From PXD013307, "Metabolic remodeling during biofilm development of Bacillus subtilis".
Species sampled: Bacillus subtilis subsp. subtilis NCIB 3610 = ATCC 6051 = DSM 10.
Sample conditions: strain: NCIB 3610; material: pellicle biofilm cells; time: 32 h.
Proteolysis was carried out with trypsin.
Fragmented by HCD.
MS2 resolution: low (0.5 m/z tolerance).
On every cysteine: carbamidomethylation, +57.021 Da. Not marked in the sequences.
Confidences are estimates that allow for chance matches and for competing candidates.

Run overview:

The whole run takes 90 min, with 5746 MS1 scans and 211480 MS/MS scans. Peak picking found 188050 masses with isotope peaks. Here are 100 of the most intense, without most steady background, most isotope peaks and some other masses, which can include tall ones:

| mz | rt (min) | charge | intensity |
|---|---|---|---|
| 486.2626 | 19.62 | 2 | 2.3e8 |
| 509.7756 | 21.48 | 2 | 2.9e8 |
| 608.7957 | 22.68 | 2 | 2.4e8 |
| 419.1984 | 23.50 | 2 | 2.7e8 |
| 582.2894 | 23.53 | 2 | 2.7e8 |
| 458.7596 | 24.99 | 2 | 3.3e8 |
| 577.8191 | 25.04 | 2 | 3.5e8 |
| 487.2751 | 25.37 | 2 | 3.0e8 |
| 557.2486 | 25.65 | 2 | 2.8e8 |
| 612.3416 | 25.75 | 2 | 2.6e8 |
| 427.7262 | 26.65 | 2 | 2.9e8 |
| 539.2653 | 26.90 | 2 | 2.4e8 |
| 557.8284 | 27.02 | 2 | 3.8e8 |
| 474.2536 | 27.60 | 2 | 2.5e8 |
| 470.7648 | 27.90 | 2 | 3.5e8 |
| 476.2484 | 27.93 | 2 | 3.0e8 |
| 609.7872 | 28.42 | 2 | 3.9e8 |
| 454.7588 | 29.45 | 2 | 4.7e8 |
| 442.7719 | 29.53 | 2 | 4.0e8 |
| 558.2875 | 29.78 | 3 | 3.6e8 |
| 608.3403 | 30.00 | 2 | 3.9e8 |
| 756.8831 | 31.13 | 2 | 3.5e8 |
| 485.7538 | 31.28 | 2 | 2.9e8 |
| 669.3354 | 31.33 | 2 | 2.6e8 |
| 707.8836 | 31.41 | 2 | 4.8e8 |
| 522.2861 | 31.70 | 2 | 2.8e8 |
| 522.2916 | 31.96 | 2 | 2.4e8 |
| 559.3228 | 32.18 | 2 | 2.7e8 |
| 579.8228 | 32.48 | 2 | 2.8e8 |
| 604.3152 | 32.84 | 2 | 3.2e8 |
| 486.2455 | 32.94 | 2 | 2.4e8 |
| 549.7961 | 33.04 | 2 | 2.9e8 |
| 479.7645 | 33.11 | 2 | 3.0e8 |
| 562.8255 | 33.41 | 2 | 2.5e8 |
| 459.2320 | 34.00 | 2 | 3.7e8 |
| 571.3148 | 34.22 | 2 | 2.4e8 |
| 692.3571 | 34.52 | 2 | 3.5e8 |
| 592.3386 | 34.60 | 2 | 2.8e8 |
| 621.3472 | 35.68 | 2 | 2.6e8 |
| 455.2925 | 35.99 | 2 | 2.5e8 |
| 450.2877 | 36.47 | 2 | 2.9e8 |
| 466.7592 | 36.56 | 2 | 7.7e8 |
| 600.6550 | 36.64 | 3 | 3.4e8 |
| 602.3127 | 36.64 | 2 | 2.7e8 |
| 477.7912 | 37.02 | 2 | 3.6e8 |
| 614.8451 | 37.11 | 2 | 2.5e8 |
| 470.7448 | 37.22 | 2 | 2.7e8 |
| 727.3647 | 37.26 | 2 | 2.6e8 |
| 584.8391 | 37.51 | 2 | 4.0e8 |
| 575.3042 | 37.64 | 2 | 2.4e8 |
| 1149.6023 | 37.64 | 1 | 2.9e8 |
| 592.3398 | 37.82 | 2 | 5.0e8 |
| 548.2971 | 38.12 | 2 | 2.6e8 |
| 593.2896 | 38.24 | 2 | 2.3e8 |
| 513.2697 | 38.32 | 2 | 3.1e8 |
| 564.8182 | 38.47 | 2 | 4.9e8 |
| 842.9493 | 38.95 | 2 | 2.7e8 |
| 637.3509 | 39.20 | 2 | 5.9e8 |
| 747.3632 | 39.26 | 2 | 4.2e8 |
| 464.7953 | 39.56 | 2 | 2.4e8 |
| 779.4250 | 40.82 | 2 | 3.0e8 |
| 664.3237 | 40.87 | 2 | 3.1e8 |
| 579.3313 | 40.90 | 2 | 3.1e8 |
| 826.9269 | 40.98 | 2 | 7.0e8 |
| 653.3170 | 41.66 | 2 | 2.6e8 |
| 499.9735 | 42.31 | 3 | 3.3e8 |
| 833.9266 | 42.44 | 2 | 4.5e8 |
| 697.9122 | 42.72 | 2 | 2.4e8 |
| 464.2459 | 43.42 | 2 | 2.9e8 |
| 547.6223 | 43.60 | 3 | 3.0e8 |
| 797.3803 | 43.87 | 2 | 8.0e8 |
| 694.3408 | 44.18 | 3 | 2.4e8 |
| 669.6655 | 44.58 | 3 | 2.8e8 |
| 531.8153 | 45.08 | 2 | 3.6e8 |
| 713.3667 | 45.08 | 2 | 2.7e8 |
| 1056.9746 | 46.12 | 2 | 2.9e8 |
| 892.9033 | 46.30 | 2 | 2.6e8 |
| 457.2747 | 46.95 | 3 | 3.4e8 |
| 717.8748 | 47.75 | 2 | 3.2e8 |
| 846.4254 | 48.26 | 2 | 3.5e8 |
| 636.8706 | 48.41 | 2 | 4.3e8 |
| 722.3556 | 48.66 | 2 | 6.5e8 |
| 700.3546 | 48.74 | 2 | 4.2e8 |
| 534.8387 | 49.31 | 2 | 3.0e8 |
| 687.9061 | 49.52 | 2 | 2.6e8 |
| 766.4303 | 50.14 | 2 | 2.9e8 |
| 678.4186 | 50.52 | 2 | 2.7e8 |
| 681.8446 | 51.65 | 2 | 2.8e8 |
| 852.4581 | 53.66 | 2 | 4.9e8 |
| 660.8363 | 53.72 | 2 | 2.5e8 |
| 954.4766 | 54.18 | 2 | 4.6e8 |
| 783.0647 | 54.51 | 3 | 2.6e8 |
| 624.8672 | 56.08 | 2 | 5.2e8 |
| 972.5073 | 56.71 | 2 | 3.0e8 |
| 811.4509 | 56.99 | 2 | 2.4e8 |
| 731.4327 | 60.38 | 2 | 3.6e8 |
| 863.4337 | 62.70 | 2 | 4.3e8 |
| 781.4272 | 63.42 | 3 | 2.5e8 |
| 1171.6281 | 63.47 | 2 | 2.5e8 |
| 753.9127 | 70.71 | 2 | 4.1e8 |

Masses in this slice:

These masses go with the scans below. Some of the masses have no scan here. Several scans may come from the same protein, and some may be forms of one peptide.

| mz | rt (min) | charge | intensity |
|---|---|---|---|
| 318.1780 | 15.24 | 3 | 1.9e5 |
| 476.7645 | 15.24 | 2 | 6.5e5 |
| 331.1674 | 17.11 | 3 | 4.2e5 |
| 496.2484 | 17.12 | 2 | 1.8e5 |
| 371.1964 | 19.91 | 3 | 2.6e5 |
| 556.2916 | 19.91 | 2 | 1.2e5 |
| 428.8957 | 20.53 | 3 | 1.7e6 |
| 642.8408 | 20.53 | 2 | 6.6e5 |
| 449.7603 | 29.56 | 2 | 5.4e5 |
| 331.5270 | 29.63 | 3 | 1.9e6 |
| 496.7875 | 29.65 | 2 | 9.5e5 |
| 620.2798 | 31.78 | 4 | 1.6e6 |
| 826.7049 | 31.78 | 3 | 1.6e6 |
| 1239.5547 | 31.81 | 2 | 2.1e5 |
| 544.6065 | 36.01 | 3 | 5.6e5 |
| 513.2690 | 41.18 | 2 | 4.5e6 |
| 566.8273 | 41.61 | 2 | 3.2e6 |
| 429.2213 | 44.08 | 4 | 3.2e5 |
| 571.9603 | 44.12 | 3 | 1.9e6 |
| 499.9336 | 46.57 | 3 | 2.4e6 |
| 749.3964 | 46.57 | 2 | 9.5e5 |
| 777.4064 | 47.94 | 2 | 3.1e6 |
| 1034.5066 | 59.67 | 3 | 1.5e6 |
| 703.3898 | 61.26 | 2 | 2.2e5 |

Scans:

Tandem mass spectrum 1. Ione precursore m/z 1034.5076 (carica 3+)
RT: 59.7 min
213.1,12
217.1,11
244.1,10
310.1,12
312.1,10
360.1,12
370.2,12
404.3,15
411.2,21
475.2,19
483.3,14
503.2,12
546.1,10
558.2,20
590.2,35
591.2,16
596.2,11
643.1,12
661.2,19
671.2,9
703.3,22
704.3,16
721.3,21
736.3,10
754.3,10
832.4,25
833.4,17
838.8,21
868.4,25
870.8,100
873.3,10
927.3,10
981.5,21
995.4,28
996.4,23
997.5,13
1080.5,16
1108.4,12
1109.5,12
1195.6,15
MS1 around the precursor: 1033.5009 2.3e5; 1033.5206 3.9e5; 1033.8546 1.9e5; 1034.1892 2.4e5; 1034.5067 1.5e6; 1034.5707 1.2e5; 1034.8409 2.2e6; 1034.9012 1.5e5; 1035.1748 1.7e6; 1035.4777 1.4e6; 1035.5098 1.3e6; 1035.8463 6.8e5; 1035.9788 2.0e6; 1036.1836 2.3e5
Candidates:
1) LAGQILGTPIDETDYYNELYELSVNDR (highly likely, 90%)
Source protein: Uncharacterized protein YceG (yceG, O34809)
Fragment ions:
370.2	b4
404.3	y3
483.3	b5
503.2	y4
590.2	y5
591.2	y5 13C
596.2	b6
703.3	y6
754.3	b8
832.4	y7
833.4	y7 13C
995.4	y8
1108.4	y9

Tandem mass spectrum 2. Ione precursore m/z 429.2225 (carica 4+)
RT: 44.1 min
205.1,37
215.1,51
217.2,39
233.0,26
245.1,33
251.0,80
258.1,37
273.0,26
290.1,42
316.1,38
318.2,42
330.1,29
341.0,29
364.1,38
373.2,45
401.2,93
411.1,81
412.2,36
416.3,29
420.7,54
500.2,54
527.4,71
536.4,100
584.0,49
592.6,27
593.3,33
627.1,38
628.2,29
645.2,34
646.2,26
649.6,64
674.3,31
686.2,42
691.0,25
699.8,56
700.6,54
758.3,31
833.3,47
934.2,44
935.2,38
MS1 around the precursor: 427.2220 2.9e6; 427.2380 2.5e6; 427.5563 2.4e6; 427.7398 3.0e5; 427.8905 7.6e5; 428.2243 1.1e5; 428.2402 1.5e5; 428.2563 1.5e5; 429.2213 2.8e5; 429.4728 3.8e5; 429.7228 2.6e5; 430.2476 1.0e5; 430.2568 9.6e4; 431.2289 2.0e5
Candidates:
1) ALMTLLHTFADSHEK (almost certain, 99%)
Source protein: Uncharacterized protein YceG (yceG, O34809)
Fragment ions:
316.1	b3
500.2	y4
536.4	y9++
593.3	y10++
649.6	y11++
686.2	y6
691.0	y12-H2O++
699.8	y12++
833.3	y7
934.2	y8

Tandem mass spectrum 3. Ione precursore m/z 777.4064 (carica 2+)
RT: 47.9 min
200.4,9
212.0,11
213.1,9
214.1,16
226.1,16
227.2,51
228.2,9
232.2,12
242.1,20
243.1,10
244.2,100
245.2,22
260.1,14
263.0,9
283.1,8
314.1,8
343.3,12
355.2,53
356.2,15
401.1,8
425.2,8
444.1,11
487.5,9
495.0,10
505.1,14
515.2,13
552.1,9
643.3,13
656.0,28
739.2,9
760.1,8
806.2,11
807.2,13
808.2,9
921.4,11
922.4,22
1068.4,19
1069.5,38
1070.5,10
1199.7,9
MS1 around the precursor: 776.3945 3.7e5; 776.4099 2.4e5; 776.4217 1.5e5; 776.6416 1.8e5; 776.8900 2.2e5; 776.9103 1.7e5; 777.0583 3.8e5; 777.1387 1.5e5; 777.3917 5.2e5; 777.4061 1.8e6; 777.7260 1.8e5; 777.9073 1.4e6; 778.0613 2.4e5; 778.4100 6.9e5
Candidates:
1) LIQMFDYAQTVPK (almost certain, 99%)
Source protein: Uncharacterized protein YceG (yceG, O34809)
Fragment ions:
226.1	y2-H2O
227.2	b2
244.2	y2
343.3	y3
355.2	b3
356.2	b3 13C
444.1	y4
643.3	y6
806.2	y7
921.4	y8
1068.4	y9
1199.7	y10

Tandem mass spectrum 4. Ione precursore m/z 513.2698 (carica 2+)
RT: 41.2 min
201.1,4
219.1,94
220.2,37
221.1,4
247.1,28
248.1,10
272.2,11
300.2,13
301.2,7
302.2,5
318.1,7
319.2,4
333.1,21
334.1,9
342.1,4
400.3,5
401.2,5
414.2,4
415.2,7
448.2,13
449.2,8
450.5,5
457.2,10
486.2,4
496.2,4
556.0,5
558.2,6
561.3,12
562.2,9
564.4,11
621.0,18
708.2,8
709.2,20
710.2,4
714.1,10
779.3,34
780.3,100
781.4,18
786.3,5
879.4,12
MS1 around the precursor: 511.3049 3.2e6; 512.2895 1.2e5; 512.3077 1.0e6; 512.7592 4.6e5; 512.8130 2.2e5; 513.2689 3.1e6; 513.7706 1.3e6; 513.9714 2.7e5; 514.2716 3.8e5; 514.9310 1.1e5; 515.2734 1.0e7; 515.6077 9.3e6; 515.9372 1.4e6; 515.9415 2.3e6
Candidates:
1) FVAFLDGEK (almost certain, 99%)
Source protein: Uncharacterized protein YceG (yceG, O34809)
Fragment ions:
219.1	a2
247.1	b2
272.2	y5-H2O++
300.2	b3-H2O
318.1	b3
333.1	y3
448.2	y4
561.3	y5
708.2	y6
779.3	y7
879.4	b8

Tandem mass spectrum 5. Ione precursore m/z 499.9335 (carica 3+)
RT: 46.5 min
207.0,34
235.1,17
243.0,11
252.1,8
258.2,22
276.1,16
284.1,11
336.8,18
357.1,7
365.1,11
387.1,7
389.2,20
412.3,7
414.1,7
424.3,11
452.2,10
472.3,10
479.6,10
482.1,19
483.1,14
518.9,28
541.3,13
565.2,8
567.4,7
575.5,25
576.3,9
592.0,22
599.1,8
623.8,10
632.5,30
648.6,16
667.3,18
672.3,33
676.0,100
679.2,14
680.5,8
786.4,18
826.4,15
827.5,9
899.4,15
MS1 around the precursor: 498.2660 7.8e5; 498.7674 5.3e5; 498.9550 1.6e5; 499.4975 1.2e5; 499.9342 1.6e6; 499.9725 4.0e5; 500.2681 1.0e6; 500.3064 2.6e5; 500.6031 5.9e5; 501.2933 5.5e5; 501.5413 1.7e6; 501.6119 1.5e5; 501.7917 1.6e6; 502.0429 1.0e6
Candidates:
1) FSLNHLNPWLEK (almost certain, 99%)
Source protein: Uncharacterized protein YceG (yceG, O34809)
Fragment ions:
207.0	a2
235.1	b2
258.2	y2-H2O
276.1	y2
336.8	y5++
357.1	b6++
389.2	y3
414.1	b7++
518.9	y8++
599.1	b5
632.5	y10++
672.3	y5
676.0	y11++
786.4	y6
826.4	b7
827.5	b7 13C
899.4	y7

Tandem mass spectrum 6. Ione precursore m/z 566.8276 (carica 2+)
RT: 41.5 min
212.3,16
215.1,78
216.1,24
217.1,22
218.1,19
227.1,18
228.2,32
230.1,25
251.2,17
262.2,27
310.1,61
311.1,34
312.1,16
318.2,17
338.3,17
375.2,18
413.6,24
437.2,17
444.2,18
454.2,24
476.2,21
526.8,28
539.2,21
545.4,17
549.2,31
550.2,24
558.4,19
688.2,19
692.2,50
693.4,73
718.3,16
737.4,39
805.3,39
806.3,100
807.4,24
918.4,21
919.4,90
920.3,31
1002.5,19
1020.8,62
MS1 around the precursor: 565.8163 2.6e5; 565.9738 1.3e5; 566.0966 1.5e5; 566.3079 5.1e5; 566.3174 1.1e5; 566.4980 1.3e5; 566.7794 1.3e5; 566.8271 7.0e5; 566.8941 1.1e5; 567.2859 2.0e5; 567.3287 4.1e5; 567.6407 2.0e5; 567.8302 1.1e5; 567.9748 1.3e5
Candidates:
1) ITILSETLDK (almost certain, 99%)
Source protein: Uncharacterized protein YceG (yceG, O34809)
Fragment ions:
215.1	b2
262.2	y2
310.1	b3-H2O
375.2	y3
476.2	y4
692.2	y6
805.3	y7
918.4	y8
1002.5	y9-NH3

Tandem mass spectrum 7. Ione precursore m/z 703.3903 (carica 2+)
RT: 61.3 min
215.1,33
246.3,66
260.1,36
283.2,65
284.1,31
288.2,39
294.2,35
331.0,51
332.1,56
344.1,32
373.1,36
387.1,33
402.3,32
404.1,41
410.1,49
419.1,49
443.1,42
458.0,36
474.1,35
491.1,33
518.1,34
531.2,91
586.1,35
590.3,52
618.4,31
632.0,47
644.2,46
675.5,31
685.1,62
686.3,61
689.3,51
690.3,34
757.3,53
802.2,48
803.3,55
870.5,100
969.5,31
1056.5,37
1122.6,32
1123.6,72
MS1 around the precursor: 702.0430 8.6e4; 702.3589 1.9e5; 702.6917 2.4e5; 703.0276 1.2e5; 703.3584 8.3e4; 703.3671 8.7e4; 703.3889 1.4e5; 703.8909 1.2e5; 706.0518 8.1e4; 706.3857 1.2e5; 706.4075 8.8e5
Candidates:
1) DSFSVLLLGIDAR (almost certain, 99%)
Source protein: Polyisoprenyl-teichoic acid--peptidoglycan teichoic acid transferase TagT (tagT, Q7WY78)
Fragment ions:
246.3	y2
332.1	b3-H2O
419.1	b4-H2O
474.1	y4
518.1	b5-H2O
531.2	y5
644.2	y6
757.3	y7
870.5	y8
969.5	y9
1056.5	y10

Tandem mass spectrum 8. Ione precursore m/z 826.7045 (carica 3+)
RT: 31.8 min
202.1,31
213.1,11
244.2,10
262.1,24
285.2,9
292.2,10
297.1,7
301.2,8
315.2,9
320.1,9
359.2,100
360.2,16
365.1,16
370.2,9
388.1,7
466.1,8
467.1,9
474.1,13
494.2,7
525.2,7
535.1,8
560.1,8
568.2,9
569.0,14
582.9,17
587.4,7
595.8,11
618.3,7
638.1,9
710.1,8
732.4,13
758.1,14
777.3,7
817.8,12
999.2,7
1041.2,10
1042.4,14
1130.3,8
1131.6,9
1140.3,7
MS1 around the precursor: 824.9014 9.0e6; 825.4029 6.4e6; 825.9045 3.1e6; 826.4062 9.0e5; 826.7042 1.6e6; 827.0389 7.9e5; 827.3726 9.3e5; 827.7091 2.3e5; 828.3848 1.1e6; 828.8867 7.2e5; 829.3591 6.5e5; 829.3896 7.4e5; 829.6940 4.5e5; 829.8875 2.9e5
Candidates:
1) SNYQFHYSHALDQEGNIDPDK (almost certain, 99%)
Source protein: Uncharacterized protein YceG (yceG, O34809)
Fragment ions:
202.1	b2
244.2	y2-H2O
262.1	y2
359.2	y3
360.2	y3 13C
365.1	b3
474.1	y4
582.9	b9++
587.4	y5
618.3	b10++
732.4	b12++
758.1	y7
777.3	b6
1130.3	y10

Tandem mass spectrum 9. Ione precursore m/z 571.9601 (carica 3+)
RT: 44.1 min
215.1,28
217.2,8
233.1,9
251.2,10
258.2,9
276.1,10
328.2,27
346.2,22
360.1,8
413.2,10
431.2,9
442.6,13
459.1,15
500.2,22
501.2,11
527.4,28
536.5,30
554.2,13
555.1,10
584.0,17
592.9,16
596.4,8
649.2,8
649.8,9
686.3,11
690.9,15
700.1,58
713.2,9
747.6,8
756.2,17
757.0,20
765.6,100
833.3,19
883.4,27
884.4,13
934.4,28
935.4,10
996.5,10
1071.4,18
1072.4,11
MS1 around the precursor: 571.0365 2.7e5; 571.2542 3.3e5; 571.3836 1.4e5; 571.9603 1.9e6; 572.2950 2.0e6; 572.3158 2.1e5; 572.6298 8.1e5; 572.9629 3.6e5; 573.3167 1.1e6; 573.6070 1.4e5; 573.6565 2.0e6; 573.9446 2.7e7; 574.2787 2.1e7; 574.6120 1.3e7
The same neutral mass as scan 2, in a different charge state and at about the same time. Recurring here: scan 2's y4, y6, y7, y8, y9++, y10++, y11++ and y12++.
Candidates:
1) ALMTLLHTFADSHEK (almost certain, 99%)
Source protein: Uncharacterized protein YceG (yceG, O34809)
Fragment ions:
276.1	y2
413.2	y3
500.2	y4
527.4	y9-H2O++
536.5	y9++
592.9	y10++
649.8	y11++
686.3	y6
690.9	y12-H2O++
700.1	y12++
765.6	y13++
833.3	y7
934.4	y8
935.4	y8 13C
1071.4	y9
1072.4	y9 13C

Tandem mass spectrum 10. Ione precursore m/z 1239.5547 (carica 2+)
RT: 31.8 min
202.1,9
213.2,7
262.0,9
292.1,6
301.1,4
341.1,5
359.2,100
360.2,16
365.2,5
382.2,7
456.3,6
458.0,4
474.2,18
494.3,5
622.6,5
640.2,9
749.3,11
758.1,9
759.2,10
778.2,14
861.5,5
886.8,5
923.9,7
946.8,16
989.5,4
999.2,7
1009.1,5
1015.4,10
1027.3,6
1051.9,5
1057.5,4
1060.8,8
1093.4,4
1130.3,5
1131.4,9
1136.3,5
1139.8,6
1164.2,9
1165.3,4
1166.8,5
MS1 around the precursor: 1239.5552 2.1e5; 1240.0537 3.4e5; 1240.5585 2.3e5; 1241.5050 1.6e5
Same neutral mass as scan 8, in a different charge state and at about the same time. Recurring here: that scan's b2, b3, y2, y3, y4 and y7.
Candidates:
1) SNYQFHYSHALDQEGNIDPDK (almost certain, 99%)
Source protein: Uncharacterized protein YceG (yceG, O34809)
Fragment ions:
202.1	b2
262.0	y2
341.1	y3-H2O
359.2	y3
360.2	y3 13C
365.2	b3
474.2	y4
640.2	b5
749.3	a6
758.1	y7
759.2	b6-H2O
946.8	b16++
1015.4	y9
1027.3	b8
1057.5	y18++
1136.3	a9
1164.2	b9
1165.3	b9 13C

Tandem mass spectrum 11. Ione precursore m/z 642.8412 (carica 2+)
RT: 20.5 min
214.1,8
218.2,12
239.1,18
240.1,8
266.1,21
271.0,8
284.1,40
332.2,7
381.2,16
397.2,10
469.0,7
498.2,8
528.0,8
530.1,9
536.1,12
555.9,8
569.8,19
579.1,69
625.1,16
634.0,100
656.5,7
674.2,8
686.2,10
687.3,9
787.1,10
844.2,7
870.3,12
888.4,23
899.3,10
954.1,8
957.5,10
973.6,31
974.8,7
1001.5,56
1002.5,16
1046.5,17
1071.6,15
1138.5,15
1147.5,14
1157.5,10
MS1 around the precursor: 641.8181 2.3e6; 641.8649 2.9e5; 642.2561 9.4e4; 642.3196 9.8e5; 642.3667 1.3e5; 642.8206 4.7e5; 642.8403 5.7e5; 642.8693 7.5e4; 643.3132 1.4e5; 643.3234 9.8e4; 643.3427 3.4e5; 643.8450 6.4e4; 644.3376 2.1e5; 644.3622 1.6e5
Candidates:
1) MRQEELTIHK (almost certain, 99%)
Source protein: Uncharacterized protein YceG (yceG, O34809)
Fragment ions:
266.1	y2-H2O
271.0	b2-NH3
284.1	y2
397.2	y3
498.2	y4
528.0	b4-NH3
569.8	b9++
634.0	precursor-H2O++
674.2	b5
870.3	b7-H2O
888.4	b7
1001.5	b8
1002.5	b8 13C
1138.5	b9

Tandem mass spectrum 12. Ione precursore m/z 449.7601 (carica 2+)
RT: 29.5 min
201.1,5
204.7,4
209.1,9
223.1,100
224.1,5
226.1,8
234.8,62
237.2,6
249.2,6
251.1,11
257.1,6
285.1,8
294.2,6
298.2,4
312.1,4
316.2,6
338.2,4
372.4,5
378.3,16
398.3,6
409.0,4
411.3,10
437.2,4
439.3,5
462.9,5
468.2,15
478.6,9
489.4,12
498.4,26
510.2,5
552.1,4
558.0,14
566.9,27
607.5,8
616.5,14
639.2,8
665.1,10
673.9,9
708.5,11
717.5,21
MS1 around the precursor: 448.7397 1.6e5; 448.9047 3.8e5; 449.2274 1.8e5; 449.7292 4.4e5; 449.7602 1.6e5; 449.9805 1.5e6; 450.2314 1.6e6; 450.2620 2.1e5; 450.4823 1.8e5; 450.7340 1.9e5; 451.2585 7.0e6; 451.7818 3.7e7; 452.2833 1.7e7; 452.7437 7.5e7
Candidates: unknown

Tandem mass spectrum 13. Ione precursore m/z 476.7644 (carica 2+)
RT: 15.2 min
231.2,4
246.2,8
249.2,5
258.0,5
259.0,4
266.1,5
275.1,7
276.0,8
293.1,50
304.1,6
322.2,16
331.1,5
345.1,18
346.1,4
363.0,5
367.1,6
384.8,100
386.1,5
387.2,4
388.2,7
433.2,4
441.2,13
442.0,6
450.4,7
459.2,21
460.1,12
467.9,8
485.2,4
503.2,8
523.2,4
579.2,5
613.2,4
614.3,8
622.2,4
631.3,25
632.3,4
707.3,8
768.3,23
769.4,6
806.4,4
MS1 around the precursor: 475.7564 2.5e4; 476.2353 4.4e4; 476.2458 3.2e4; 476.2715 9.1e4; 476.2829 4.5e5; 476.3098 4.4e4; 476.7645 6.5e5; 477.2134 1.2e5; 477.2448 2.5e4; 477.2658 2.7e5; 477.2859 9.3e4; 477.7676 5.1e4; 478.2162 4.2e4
Candidates:
1) ALHQEQVK (almost certain, 99%)
Source protein: Uncharacterized protein YceG (yceG, O34809)
Fragment ions:
246.2	y2
304.1	b3-H2O
322.2	b3
384.8	y6++
433.2	b4-NH3
441.2	y7++
485.2	y4-H2O
503.2	y4
579.2	b5
614.3	y5-NH3
631.3	y5
632.3	y5 13C
707.3	b6
768.3	y6
769.4	y6 13C
806.4	b7

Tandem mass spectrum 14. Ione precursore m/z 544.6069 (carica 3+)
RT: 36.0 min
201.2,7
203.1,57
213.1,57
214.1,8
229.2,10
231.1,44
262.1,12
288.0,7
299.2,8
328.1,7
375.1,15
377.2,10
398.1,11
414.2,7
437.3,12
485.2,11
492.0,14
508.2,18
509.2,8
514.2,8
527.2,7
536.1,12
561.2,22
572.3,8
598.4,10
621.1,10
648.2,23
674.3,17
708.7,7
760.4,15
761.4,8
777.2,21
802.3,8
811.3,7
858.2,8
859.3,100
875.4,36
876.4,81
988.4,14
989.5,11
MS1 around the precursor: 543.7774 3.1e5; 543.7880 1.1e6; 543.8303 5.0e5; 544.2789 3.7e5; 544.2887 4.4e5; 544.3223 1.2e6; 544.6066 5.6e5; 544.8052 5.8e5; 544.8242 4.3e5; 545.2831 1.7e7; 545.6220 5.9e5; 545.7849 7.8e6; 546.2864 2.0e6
Candidates:
1) GTHTLDGEEALAYVR (highly likely, 90%)
Source protein: Polyisoprenyl-teichoic acid--peptidoglycan teichoic acid transferase TagT (tagT, Q7WY78)
Fragment ions:
437.3	y3
492.0	y13+++ or b5-H2O
508.2	y4
509.2	y4 13C
598.4	b12++
621.1	y5
674.3	y6-H2O
811.3	b8

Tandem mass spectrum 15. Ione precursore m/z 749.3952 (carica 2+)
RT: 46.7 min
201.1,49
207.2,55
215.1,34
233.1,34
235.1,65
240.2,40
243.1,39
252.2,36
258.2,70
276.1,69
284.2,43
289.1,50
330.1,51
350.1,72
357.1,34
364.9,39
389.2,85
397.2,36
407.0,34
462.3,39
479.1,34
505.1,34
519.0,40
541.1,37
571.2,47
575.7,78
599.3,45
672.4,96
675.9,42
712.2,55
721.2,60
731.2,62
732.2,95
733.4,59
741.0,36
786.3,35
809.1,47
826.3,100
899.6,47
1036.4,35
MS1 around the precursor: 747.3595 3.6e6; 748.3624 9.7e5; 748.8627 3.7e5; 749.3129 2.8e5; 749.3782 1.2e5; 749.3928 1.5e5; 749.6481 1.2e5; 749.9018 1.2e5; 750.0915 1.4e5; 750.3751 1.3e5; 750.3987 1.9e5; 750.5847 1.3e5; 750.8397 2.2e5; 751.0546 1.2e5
Same neutral mass as scan 5, at another charge and at about the same time. Shared peaks include that scan's b7, y2, y3, y5, y6, y7, y8++ and y11++.
Candidates:
1) FSLNHLNPWLEK (almost certain, 99%)
Source protein: Uncharacterized protein YceG (yceG, O34809)
Fragment ions:
207.2	a2
235.1	b2
276.1	y2
330.1	b3-H2O
389.2	y3
462.3	b4
519.0	y8++
599.3	b5
672.4	y5
675.9	y11++
786.3	y6
826.3	b7
899.6	y7

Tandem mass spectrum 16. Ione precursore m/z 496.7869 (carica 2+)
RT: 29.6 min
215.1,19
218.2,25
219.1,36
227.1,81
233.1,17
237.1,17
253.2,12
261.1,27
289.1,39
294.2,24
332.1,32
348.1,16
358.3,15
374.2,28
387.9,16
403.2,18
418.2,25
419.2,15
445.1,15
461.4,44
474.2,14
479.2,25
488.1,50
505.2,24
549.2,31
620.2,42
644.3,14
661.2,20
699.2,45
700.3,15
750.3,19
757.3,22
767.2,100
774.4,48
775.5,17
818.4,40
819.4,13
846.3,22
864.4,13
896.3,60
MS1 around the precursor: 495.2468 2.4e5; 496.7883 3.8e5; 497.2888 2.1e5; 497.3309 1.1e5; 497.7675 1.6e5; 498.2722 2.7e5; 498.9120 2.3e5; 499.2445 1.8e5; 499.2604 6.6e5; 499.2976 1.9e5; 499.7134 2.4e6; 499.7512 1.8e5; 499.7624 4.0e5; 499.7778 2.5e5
Candidates:
1) AFIRPNFK (almost certain, 99%)
Source protein: Uncharacterized protein YceG (yceG, O34809)
Fragment ions:
219.1	b2
253.2	y4++
294.2	y2
332.1	b3
387.9	y6++
461.4	y7++
488.1	precursor-H2O++
505.2	y4
644.3	y5-NH3
661.2	y5
699.2	b6
700.3	b6 13C
757.3	y6-NH3
774.4	y6
775.5	y6 13C
846.3	b7

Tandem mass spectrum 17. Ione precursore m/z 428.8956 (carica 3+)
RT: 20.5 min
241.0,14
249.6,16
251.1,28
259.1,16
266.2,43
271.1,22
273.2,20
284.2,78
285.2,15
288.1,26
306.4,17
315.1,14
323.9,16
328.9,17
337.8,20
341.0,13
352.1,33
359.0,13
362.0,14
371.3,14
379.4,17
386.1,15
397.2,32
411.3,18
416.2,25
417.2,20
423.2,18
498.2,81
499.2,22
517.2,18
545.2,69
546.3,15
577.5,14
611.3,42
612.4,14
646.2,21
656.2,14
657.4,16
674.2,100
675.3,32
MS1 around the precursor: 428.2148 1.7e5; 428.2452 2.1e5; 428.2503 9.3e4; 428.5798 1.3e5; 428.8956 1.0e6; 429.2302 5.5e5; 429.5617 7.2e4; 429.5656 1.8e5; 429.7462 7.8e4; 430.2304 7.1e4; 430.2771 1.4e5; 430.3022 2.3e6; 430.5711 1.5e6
Same neutral mass as scan 11, at another charge and at about the same time. The peaks in common include scan 11's b5, y2, y3 and y4.
Candidates:
1) MRQEELTIHK (almost certain, 99%)
Source protein: Uncharacterized protein YceG (yceG, O34809)
Fragment ions:
266.2	y2-H2O
273.2	b4++
284.2	y2
288.1	b2
306.4	y5++
337.8	b5++
397.2	y3
416.2	b3
423.2	precursor-H2O+++
498.2	y4
545.2	b4
546.3	b4 13C
577.5	y9++
611.3	y5
612.4	y5 13C
656.2	b5-H2O
674.2	b5
675.3	b5 13C

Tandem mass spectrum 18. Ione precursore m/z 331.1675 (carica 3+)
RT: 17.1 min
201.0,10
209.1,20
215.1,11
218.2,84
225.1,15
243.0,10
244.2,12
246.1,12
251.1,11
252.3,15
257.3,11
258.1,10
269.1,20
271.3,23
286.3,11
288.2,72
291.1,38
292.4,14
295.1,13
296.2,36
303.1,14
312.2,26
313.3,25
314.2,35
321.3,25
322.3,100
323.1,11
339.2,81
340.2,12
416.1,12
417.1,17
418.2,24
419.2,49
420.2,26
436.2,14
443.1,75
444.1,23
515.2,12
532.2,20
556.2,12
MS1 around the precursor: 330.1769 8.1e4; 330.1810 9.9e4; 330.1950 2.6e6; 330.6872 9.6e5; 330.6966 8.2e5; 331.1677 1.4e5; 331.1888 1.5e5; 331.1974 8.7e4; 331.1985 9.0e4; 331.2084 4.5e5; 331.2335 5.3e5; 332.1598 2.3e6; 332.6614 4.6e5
Candidates:
1) HSNPLMHR (highly likely, 95%)
Source protein: Uncharacterized protein YceG (yceG, O34809)
Fragment ions:
225.1	b2
312.2	y2
339.2	b3
418.2	b4-H2O
436.2	b4
443.1	y3
444.1	y3 13C
556.2	y4

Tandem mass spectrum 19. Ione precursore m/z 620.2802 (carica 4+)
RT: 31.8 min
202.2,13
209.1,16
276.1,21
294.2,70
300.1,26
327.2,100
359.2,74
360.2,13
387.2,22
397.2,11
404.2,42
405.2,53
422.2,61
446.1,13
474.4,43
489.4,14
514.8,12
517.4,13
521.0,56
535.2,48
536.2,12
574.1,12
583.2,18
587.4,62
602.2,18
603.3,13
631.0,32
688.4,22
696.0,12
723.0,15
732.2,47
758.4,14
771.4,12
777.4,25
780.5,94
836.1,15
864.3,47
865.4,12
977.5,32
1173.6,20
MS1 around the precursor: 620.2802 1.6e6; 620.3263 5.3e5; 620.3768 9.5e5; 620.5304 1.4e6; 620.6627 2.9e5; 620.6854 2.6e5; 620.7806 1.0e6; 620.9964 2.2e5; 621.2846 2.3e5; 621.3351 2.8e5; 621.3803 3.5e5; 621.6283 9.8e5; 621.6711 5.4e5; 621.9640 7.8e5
The same neutral mass as scan 8, at another charge and at about the same time. Shared peaks include that scan's b2, b6, b9++, b12++, y3, y4, y5 and y7.
Candidates:
1) SNYQFHYSHALDQEGNIDPDK (highly likely, 90%)
Source protein: Uncharacterized protein YceG (yceG, O34809)
Fragment ions:
202.2	b2
294.2	y5++
359.2	y3
360.2	y3 13C
474.4	y4
583.2	b9++
587.4	y5
732.2	b12++
758.4	y7
777.4	b6

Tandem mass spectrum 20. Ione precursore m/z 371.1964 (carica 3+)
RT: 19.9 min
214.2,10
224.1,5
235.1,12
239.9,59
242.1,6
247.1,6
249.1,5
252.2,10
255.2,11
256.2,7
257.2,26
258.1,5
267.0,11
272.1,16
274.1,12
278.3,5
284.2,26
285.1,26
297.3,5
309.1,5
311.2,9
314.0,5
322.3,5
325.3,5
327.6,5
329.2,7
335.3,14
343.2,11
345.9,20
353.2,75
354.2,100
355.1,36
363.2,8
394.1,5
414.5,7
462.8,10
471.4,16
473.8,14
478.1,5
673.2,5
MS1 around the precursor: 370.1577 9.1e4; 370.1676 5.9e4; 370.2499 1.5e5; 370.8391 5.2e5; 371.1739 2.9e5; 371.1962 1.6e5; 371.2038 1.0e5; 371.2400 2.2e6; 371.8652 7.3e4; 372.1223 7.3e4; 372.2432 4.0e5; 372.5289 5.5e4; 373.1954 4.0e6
Candidates:
1) GLNHPDFRR (highly likely, 95%)
Source protein: Uncharacterized protein YceG (yceG, O34809)
Fragment ions:
239.9	y3++
257.2	a3
267.0	b3-H2O
285.1	b3
297.3	y4++
345.9	y5++
414.5	y6++
471.4	y7++
478.1	y3

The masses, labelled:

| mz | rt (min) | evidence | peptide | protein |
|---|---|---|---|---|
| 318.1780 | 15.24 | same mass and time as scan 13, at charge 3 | ALHQEQVK | yceG |
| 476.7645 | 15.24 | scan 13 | ALHQEQVK | yceG |
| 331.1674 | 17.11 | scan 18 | HSNPLMHR | yceG |
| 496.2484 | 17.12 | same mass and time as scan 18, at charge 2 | HSNPLMHR | yceG |
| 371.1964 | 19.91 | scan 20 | GLNHPDFRR | yceG |
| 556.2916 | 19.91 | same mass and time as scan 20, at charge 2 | GLNHPDFRR | yceG |
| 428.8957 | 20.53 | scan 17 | MRQEELTIHK | yceG |
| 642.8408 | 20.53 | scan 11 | MRQEELTIHK | yceG |
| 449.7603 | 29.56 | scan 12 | unknown | - |
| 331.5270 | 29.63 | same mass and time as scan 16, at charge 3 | AFIRPNFK | yceG |
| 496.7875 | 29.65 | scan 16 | AFIRPNFK | yceG |
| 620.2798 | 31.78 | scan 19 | SNYQFHYSHALDQEGNIDPDK | yceG |
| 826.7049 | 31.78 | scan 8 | SNYQFHYSHALDQEGNIDPDK | yceG |
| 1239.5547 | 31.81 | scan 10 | SNYQFHYSHALDQEGNIDPDK | yceG |
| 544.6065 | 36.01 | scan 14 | GTHTLDGEEALAYVR | tagT |
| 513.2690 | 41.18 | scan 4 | FVAFLDGEK | yceG |
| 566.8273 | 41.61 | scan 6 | ITILSETLDK | yceG |
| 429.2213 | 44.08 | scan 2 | ALMTLLHTFADSHEK | yceG |
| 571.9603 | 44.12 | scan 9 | ALMTLLHTFADSHEK | yceG |
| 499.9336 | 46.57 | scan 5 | FSLNHLNPWLEK | yceG |
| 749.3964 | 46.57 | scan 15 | FSLNHLNPWLEK | yceG |
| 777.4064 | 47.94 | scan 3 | LIQMFDYAQTVPK | yceG |
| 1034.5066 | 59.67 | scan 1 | LAGQILGTPIDETDYYNELYELSVNDR | yceG |
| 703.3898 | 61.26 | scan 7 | DSFSVLLLGIDAR | tagT |

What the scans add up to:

- Scans 1, 2, 3, 4, 5, 6, 8, 9, 10, 11, 13, 15, 16, 17, 18, 19 and 20: 12 peptides of Uncharacterized protein YceG (yceG, O34809). These scans cover residues 1-10, 43-79, 107-115, 120-127, 132-155, 163-174, 304-311, 363-383, 418-425 and 445-457 of its 537 residues.
- Scans 7 and 14: 2 peptides of Polyisoprenyl-teichoic acid--peptidoglycan teichoic acid transferase TagT (tagT, Q7WY78). These scans cover residues 72-84 and 203-217 of its 322 residues.